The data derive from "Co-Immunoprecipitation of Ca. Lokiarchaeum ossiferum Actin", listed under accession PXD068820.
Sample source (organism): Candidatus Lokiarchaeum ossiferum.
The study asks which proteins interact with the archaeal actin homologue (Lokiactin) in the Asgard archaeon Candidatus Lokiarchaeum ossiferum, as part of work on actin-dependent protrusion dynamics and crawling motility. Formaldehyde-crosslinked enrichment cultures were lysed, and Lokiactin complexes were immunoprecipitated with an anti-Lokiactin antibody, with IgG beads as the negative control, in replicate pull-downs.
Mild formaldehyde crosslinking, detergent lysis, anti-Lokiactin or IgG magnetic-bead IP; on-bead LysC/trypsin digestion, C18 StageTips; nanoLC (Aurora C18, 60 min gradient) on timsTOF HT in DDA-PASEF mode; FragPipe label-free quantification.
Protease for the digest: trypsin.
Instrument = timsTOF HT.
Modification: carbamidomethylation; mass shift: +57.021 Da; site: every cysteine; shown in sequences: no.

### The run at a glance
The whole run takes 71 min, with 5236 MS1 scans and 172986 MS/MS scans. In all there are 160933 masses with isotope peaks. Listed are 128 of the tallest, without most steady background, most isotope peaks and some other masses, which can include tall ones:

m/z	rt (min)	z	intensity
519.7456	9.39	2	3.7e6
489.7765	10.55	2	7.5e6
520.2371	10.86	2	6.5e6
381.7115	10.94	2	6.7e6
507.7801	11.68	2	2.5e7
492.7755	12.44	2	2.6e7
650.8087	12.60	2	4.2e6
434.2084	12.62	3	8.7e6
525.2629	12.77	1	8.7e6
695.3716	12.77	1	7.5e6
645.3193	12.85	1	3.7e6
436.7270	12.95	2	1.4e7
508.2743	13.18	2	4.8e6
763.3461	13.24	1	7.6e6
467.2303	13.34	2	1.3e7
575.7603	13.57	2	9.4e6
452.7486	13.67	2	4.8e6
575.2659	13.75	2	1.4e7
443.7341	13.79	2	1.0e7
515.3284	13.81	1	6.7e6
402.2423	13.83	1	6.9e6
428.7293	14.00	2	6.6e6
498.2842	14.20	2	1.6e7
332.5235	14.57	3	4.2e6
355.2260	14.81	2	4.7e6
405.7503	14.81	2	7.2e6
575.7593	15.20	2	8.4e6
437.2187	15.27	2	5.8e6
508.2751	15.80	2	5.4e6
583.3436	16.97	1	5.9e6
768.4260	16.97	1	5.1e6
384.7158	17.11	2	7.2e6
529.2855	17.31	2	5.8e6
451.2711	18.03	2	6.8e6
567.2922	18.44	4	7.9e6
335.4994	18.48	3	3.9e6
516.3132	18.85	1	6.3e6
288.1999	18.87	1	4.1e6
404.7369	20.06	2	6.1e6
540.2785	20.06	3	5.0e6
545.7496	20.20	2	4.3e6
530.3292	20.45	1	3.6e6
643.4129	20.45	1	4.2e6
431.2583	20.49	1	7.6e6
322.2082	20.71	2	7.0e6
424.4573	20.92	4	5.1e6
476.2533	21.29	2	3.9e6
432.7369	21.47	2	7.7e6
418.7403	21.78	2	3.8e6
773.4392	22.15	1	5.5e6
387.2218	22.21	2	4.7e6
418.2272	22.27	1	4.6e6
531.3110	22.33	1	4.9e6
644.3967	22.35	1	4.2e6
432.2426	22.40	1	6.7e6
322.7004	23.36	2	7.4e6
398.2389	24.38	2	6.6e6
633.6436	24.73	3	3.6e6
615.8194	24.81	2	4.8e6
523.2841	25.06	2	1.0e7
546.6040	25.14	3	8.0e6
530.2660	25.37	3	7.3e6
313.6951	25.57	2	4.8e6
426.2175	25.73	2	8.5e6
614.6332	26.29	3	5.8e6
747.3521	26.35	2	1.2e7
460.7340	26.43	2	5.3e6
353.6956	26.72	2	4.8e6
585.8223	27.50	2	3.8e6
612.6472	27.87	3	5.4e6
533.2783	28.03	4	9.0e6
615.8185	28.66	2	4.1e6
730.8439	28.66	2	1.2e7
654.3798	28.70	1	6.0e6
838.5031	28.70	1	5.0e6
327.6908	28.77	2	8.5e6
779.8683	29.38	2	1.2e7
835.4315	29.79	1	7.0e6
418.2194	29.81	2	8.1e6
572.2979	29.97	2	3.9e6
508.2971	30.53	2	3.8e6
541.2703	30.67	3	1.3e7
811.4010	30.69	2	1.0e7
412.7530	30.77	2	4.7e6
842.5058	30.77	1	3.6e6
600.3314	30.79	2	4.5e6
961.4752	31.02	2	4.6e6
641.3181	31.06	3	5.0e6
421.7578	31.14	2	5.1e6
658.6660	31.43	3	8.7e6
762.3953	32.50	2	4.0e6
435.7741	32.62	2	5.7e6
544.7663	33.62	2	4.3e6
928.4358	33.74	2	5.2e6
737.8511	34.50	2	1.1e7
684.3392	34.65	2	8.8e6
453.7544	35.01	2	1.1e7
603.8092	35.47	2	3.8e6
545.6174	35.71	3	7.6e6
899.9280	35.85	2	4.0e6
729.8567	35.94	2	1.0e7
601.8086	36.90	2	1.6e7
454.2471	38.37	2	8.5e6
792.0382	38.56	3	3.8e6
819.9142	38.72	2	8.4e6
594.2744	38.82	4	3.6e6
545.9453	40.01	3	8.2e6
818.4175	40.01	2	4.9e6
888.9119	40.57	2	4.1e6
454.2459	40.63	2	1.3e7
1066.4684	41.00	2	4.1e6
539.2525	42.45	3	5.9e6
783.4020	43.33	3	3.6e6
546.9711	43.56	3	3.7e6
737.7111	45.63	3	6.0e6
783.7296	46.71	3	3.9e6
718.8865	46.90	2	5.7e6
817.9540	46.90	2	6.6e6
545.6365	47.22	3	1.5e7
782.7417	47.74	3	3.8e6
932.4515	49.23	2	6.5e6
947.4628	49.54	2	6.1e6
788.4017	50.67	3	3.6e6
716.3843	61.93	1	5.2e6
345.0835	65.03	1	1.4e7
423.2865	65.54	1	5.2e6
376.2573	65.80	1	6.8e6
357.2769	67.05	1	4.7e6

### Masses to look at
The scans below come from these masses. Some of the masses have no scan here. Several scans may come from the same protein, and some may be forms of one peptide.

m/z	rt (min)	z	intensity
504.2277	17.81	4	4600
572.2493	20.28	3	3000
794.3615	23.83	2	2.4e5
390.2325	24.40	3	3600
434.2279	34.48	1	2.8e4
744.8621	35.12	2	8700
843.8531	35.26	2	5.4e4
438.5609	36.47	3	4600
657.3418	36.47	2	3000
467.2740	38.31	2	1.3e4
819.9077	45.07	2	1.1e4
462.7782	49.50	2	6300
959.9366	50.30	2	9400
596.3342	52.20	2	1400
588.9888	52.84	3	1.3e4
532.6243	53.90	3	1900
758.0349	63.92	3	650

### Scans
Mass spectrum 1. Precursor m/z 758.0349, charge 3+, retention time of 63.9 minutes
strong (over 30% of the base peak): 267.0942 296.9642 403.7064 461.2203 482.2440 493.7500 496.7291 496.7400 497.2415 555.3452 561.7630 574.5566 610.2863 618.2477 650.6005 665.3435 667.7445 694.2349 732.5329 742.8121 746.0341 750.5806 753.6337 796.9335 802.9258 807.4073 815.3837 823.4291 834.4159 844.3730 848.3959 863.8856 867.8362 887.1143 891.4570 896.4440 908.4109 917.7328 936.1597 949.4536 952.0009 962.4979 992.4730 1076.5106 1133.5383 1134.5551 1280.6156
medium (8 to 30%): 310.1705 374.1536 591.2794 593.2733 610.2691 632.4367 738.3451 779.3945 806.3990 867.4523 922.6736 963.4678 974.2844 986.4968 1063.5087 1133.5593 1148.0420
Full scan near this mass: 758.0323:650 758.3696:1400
Peptide call: HELTEPVDAFGDFIDIYYK 99%
Annotated peaks: {"y2": 310.1705, "b7²⁺": 403.7064, "b8²⁺": 461.2203, "b9²⁺": 496.7400, "b5": 610.2863, "b7": 806.3990, "y15²⁺": 896.4440, "b9": 992.4730, "b18²⁺": 1063.5087, "y8": 1076.5106, "y9": 1133.5593, "y10": 1280.6156}

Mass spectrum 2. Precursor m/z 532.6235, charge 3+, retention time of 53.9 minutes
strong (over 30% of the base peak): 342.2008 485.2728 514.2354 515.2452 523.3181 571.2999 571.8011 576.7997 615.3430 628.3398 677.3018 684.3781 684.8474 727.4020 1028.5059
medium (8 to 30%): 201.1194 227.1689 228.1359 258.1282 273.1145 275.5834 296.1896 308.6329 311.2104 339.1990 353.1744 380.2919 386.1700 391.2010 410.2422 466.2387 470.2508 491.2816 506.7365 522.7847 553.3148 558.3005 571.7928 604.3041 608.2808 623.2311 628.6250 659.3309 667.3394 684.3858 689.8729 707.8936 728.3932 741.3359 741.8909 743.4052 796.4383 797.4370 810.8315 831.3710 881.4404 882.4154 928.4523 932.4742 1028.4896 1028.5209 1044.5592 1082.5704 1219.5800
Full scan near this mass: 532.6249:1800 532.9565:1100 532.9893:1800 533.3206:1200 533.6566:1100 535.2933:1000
Peptide call: LDILITNFDKFEK 90%
Annotated peaks: {"a2": 201.1194, "b3": 342.2008, "y9²⁺": 571.2999, "y9²⁺ iso1": 571.8011, "y11²⁺": 684.3858, "y12²⁺": 741.8909, "y8": 1028.5059, "b9-NH3": 1028.5209}
Probable co-eluting peptide: RDQNYPGAIAIHHPNVAEK (4+), giving b4 514.2354, b5 677.3018, b7 831.3710, y9 1044.5592

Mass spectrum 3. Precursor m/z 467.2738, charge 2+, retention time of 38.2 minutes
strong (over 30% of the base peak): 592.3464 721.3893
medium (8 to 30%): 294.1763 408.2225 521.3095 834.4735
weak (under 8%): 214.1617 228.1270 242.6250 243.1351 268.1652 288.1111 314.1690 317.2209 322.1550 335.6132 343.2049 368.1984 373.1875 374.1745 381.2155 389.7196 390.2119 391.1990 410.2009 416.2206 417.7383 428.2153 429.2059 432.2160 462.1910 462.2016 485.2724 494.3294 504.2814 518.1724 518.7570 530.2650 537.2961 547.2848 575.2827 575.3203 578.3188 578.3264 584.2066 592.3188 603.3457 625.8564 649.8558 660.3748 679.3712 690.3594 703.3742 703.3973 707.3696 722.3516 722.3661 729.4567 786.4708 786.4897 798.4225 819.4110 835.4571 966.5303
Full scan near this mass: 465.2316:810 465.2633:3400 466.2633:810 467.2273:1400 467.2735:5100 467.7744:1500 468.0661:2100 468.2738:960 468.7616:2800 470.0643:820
Peptide call: VIEAINFK 99%
Annotated peaks: {"internal-IE": 243.1351, "internal-IEA": 314.1690, "y3-H2O": 390.2119, "y3-NH3": 391.1990, "y3": 408.2225, "y7²⁺": 417.7383, "internal-EAIN": 428.2153, "y4-NH3": 504.2814, "y4": 521.3095, "y5-NH3": 575.3203, "y5": 592.3464, "y6-H2O": 703.3742, "y6": 721.3893, "y7": 834.4735}

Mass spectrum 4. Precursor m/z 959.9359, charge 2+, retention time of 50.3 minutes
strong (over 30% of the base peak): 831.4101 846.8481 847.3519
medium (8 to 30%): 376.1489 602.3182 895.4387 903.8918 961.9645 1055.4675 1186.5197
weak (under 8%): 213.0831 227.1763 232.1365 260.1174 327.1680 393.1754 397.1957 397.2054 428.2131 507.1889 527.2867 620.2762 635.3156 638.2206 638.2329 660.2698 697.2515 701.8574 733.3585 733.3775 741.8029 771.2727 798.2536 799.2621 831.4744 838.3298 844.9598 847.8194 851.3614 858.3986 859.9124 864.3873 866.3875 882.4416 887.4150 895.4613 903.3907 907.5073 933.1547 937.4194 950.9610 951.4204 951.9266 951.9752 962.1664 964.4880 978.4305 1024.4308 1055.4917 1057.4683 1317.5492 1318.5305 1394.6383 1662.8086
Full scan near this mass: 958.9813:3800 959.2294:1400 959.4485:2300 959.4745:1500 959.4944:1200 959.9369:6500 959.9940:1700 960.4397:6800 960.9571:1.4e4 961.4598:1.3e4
Peptide call: ILPDYMMCPYCGTGLK 90%
Annotated peaks: {"b2": 227.1763, "internal-PDY": 376.1489, "internal-PDYM": 507.1889, "b5": 602.3182, "y6": 635.3156, "internal-PDYMM": 638.2329, "b6": 733.3585, "y14-NH3²⁺": 838.3298, "y14²⁺": 846.8481, "y14²⁺ iso1": 847.3519, "y8": 895.4387, "y15²⁺": 903.3907, "precursor-NH3²⁺": 951.4204, "precursor-NH3²⁺ iso1": 951.9266, "b8": 1024.4308, "y9": 1055.4675, "y10": 1186.5197, "y11": 1317.5492}

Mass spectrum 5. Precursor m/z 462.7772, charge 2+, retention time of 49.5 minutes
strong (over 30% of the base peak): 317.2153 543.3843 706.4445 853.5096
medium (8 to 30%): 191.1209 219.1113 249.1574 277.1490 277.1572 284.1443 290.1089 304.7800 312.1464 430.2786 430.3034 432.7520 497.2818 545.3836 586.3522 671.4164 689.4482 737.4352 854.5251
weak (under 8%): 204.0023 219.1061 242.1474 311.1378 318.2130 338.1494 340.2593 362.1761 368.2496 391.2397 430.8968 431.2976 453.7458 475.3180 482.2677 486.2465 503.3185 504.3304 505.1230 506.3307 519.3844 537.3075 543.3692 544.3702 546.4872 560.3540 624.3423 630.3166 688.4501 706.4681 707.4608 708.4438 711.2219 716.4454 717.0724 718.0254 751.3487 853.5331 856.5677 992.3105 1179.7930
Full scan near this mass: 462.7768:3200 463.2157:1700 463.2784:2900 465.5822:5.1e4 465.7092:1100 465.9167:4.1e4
Peptide call: AFYIILGK 98%
Annotated peaks: {"a2": 191.1209, "b2": 219.1113, "internal-FY": 311.1378, "y3": 317.2153, "internal-IIL": 340.2593, "y4": 430.3034, "internal-YIIL": 503.3185, "internal-FYII": 537.3075, "y5": 543.3843, "y6": 706.4445, "y7": 853.5096}

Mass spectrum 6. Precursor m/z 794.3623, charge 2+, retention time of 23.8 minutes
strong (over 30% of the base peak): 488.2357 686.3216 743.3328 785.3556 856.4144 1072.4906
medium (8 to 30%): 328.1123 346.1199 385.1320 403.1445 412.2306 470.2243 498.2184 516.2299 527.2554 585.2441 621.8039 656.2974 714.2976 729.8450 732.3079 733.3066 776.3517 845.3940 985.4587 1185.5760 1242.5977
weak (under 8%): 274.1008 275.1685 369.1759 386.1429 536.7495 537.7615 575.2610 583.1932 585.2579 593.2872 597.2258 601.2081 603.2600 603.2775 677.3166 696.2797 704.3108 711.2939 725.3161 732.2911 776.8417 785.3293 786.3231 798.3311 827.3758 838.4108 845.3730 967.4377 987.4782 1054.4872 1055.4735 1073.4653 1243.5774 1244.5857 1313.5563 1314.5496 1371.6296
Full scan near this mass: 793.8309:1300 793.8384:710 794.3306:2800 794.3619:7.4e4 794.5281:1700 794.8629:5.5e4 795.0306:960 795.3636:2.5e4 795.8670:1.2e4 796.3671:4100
Peptide call: no confident match

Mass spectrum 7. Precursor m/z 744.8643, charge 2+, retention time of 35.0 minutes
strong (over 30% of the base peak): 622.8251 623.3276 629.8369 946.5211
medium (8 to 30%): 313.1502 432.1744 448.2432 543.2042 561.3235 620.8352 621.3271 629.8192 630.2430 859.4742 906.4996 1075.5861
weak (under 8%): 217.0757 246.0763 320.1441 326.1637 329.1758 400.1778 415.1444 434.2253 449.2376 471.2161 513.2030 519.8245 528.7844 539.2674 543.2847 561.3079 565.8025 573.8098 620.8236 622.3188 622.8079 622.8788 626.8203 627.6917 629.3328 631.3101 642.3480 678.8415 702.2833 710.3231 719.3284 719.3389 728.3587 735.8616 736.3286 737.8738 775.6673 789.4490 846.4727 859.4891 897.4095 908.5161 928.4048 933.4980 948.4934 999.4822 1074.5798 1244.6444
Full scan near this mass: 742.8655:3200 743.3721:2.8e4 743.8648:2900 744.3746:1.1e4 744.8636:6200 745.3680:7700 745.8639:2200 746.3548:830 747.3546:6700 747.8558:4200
Peptide call: DDPSQSANLLTEAK 40%
Annotated peaks: {"internal-PSQ": 313.1502, "b4": 415.1444, "y4": 448.2432, "y10-H2O²⁺": 528.7844, "b5": 543.2042, "y5": 561.3235, "y12-H2O²⁺": 620.8352, "y12-NH3²⁺": 621.3271, "y12²⁺": 629.8369, "b6": 630.2430, "y13-NH3²⁺": 678.8415, "precursor-H2O²⁺": 735.8616, "y8": 859.4891, "b9": 928.4048, "y9": 946.5211, "y10": 1074.5798}

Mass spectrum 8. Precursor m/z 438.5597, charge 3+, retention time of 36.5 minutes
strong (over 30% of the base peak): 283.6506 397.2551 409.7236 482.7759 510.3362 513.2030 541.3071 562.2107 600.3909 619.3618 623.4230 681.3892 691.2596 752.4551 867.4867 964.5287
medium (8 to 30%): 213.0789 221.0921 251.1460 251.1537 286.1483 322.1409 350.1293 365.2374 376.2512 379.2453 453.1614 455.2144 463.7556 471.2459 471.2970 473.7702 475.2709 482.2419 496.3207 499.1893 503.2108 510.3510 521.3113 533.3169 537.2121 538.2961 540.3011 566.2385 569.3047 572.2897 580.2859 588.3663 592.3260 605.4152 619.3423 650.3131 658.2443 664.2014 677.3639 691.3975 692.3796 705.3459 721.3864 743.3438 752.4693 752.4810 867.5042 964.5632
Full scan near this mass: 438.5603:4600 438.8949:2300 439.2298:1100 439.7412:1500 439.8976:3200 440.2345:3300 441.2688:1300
Peptide call: YGEPDELILHK 99%
Annotated peaks: {"b2": 221.0921, "a3": 322.1409, "b3": 350.1293, "y3-H2O": 379.2453, "y3": 397.2551, "internal-PDEL": 455.2144, "internal-DELI": 471.2459, "y8-H2O²⁺": 473.7702, "y8²⁺": 482.7759, "y4": 510.3362, "y9-H2O²⁺": 538.2961, "b5": 562.2107, "y5": 623.4230, "b6": 691.2596, "y6": 752.4693, "y7": 867.4867, "y8": 964.5632}

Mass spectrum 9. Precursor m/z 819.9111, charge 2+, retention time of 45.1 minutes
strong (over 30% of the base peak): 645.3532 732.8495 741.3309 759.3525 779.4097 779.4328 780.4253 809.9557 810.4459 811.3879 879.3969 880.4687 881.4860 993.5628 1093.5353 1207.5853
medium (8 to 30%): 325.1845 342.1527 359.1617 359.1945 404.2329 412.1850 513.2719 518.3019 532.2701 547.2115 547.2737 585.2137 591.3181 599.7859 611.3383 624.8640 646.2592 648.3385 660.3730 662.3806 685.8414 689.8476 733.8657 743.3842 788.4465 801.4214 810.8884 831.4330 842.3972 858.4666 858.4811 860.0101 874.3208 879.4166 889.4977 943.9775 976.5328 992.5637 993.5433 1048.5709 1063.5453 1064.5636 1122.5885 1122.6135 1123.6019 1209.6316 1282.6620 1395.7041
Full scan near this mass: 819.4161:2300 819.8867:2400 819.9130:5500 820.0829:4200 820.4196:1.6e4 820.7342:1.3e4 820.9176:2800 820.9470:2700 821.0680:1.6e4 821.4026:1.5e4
Peptide call: FANVNTIACGPFAEK 65%
Annotated peaks: {"y10²⁺": 547.2737, "y5": 591.3181, "y6": 648.3385, "b7-NH3": 743.3842, "precursor-H2O²⁺": 810.8884, "precursor-NH3²⁺": 811.3879, "b8": 831.4330, "y8": 879.3969, "y10": 1093.5353, "y11": 1207.5853}

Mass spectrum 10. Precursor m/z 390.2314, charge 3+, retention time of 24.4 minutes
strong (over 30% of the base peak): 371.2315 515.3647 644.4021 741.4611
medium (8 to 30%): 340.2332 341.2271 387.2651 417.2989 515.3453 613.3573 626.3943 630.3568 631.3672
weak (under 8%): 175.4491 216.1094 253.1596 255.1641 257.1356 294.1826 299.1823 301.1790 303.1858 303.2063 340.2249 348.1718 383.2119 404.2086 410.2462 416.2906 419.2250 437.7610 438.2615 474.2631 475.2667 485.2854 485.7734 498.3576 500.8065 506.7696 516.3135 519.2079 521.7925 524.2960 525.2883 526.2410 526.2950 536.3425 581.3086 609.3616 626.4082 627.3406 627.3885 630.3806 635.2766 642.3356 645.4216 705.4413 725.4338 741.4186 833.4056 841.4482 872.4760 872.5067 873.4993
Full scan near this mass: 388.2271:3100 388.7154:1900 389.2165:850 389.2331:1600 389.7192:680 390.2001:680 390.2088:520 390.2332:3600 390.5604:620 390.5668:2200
Peptide call: KAPMPEVLRK 99%
Annotated peaks: {"y6²⁺": 371.2315, "y3": 416.2906, "y8²⁺": 485.2854, "y4": 515.3647, "b5": 525.2883, "y5-H2O": 626.3943, "y5-NH3": 627.3885, "y5": 644.4021, "y6": 741.4611, "y7": 872.5067}

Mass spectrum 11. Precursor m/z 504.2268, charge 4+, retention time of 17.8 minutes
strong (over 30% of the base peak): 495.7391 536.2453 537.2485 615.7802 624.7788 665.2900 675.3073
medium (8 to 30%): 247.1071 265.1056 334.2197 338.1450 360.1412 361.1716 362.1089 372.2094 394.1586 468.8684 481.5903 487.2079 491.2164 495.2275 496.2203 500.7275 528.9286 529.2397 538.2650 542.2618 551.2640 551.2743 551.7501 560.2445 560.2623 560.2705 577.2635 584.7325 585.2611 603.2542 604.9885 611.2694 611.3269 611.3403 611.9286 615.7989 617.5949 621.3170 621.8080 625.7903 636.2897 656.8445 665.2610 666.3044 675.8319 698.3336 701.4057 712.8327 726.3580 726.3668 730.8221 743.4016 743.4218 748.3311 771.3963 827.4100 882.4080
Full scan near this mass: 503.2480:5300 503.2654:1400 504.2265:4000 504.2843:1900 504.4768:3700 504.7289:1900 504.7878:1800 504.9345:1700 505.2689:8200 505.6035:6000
Peptide call: DRTYETEEYTDHRGNK 99%
Annotated peaks: {"internal-ETE": 360.1412, "internal-TYE": 394.1586, "y8²⁺": 495.7391, "b4": 536.2453, "y9-H2O²⁺": 551.2640, "y9-NH3²⁺": 551.7501, "y9²⁺": 560.2623, "b14³⁺": 585.2611, "y5": 611.3403, "y10-H2O²⁺": 615.7802, "y10²⁺": 624.7788, "b5": 665.2900, "y11-H2O²⁺": 666.3044, "y11²⁺": 675.3073, "y6": 726.3668, "y12-H2O²⁺": 730.8221, "b6-H2O": 748.3311, "y7": 827.4100}

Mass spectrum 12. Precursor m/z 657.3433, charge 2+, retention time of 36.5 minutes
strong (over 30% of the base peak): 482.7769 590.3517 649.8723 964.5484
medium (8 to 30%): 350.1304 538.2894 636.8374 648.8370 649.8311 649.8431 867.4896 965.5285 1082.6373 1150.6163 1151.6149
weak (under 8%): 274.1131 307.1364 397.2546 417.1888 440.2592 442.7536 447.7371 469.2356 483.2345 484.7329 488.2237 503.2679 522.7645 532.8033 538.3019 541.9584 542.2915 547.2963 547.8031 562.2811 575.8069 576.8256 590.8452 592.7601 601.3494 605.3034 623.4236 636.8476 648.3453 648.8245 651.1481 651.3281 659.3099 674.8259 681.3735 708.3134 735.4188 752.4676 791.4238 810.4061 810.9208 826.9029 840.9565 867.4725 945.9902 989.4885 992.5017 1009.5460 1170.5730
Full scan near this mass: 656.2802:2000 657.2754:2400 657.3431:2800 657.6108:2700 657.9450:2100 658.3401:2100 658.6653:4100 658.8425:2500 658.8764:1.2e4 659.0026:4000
The same neutral mass as scan 8, at another charge and at about the same time. The peaks in common include that scan's b3, y3, y5, y6, y7, y8 and y8²⁺.
Peptide call: YGEPDELILHK 99%
Annotated peaks: {"b3": 350.1304, "y3": 397.2546, "y8²⁺": 482.7769, "y9-H2O²⁺": 538.2894, "y9²⁺": 547.2963, "y9²⁺ iso1": 547.8031, "y10²⁺": 575.8069, "y5": 623.4236, "precursor-NH3²⁺": 648.8245, "y6": 752.4676, "y7": 867.4896, "y8": 964.5484, "y10": 1150.6163, "y10 iso1": 1151.6149}

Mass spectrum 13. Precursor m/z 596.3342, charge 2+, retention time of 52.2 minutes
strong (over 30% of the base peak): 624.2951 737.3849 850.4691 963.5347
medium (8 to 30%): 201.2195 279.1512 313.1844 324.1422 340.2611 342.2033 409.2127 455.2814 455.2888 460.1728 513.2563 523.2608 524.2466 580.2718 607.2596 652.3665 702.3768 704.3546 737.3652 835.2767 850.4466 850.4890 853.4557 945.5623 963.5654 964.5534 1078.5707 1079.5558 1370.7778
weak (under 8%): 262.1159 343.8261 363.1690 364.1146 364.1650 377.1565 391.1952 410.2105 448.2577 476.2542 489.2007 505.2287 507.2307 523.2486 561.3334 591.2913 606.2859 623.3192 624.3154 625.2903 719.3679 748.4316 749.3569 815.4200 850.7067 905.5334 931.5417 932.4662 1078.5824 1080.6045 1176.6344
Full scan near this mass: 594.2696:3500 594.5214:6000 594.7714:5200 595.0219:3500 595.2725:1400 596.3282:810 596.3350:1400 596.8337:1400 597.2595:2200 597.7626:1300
Peptide call: LDILITNFDK 99%
Annotated peaks: {"internal-ILI": 340.2611, "b3": 342.2033, "internal-TNF": 363.1690, "y3-H2O": 391.1952, "y3": 409.2127, "b4": 455.2888, "internal-ITNF": 476.2542, "y4": 523.2486, "y5-H2O": 606.2859, "y5": 624.2951, "y6-H2O": 719.3679, "y6": 737.3849, "y7": 850.4691, "y8": 963.5654, "y9": 1078.5824}

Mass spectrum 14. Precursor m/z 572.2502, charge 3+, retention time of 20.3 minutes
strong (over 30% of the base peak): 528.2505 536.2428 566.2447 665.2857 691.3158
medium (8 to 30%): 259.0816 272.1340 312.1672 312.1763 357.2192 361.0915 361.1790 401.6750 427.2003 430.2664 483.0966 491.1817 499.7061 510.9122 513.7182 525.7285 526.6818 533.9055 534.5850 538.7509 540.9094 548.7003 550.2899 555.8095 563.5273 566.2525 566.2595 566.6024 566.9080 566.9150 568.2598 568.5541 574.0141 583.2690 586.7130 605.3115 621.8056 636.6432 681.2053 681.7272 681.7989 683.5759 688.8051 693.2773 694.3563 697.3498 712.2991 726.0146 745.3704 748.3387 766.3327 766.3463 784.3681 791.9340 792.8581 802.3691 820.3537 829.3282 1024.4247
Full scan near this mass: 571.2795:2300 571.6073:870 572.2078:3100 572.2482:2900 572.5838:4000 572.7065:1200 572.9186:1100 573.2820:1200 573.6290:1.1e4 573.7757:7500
Against scan 11, this peptide measures about 299.15 Da lighter. Recurring here: scan 11's b4 and b5. Shifted by that mass, divided by the ion's charge: scan 11's y7 to 528.2505 (y4 here), y11²⁺ to 525.7285 (y8²⁺ here).
Peptide call: DRTYETEEYTDHR 99%
Annotated peaks: {"b2": 272.1340, "y2": 312.1763, "y6-H2O²⁺": 401.6750, "y3": 427.2003, "y8²⁺": 525.7285, "y4": 528.2505, "y12³⁺": 533.9055, "b4": 536.2428, "precursor-H2O³⁺": 566.2447, "b5": 665.2857, "y5": 691.3158, "b11-H2O²⁺": 693.2773, "b6": 766.3327, "y6": 820.3537, "b8": 1024.4247}

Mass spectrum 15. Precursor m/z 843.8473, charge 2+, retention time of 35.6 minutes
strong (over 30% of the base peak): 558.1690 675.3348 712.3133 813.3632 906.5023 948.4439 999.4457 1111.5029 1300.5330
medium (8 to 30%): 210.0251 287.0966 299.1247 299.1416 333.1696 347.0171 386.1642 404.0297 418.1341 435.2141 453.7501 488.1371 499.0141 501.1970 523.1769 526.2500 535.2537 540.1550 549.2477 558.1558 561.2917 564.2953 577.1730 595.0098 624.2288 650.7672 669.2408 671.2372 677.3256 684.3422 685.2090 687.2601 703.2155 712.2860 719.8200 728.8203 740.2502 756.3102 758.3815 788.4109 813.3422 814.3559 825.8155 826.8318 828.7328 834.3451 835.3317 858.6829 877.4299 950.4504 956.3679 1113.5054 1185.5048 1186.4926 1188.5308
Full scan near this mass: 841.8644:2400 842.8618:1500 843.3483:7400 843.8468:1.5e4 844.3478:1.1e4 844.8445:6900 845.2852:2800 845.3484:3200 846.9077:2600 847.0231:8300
Peptide call: EDDDTYCINDLGEK 90%
Annotated peaks: {"b5-H2O": 558.1690, "y5": 561.2917, "y6": 675.3348, "y7": 788.4109, "precursor-NH3²⁺": 835.3317, "y8": 948.4439, "y9": 1111.5029}

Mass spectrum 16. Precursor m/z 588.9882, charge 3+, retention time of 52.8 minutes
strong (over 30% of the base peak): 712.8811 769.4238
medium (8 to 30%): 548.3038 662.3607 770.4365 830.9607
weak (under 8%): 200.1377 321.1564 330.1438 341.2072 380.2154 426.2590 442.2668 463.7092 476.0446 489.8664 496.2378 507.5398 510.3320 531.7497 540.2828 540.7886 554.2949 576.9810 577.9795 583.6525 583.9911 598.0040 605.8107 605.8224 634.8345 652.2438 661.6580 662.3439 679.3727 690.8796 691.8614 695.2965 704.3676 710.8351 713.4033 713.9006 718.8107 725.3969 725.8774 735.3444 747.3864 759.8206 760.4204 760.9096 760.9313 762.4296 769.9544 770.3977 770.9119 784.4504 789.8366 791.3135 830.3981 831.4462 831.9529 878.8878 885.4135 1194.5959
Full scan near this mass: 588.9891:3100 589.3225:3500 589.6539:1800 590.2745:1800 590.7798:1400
Peptide call: NILTIDPYRDIIYR 90%
Annotated peaks: {"a2": 200.1377, "y2-NH3": 321.1564, "b4": 442.2668, "y8²⁺": 548.3038, "y9²⁺": 605.8107, "y5-NH3": 662.3439, "y10²⁺": 662.3607, "y5": 679.3727, "y11-NH3²⁺": 704.3676, "y11²⁺": 712.8811, "y12-H2O²⁺": 760.4204, "y12-NH3²⁺": 760.9096, "y12²⁺": 769.4238}

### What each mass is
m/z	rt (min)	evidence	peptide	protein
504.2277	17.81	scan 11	DRTYETEEYTDHRGNK	SDR family oxidoreductase (A0ABY6HUL1)
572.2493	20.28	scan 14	DRTYETEEYTDHR	SDR family oxidoreductase (A0ABY6HUL1)
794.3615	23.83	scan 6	no label	-
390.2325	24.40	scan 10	KAPMPEVLRK	Transcription initiation factor IIB (A0ABY6HT01)
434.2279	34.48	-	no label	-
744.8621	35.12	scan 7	DDPSQSANLLTEAK (only a guess)	-
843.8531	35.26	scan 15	EDDDTYCINDLGEK	DZANK-type domain-containing protein (A0ABY6HUS9)
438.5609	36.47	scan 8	YGEPDELILHK	Transcription initiation factor IIB (A0ABY6HT01)
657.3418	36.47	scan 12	YGEPDELILHK	Transcription initiation factor IIB (A0ABY6HT01)
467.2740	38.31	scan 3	VIEAINFK	DZANK-type domain-containing protein (A0ABY6HUS9)
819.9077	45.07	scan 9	FANVNTIACGPFAEK (uncertain)	SDR family oxidoreductase (A0ABY6HUL1), if the peptide is right
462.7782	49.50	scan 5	AFYIILGK	DZANK-type domain-containing protein (A0ABY6HUS9)
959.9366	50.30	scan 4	ILPDYMMCPYCGTGLK	DZANK-type domain-containing protein (A0ABY6HUS9)
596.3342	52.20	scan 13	LDILITNFDK	SDR family oxidoreductase (A0ABY6HUL1)
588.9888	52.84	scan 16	NILTIDPYRDIIYR	DZANK-type domain-containing protein (A0ABY6HUS9)
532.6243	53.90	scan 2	LDILITNFDKFEK	SDR family oxidoreductase (A0ABY6HUL1)
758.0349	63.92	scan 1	HELTEPVDAFGDFIDIYYK	Transcription elongation factor Elf1 like protein (A0ABY6HQY0)

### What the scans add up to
- Scans 2, 11, 13 and 14: 4 peptides of SDR family oxidoreductase (NEF87_002424, A0ABY6HUL1). These scans cover residues 73-88 and 113-125 of its 286 residues. Scan 9 may belong here too.
- Scans 3, 4, 5, 15 and 16: 5 peptides of DZANK-type domain-containing protein (NEF87_003544, A0ABY6HUS9). These scans cover residues 27-34, 70-83, 99-112, 129-136 and 222-237 of its 261 residues.
- Scans 8, 10 and 12: 2 peptides of Transcription initiation factor IIB (NEF87_001884, A0ABY6HT01). These scans cover residues 27-37 and 244-253 of its 454 residues.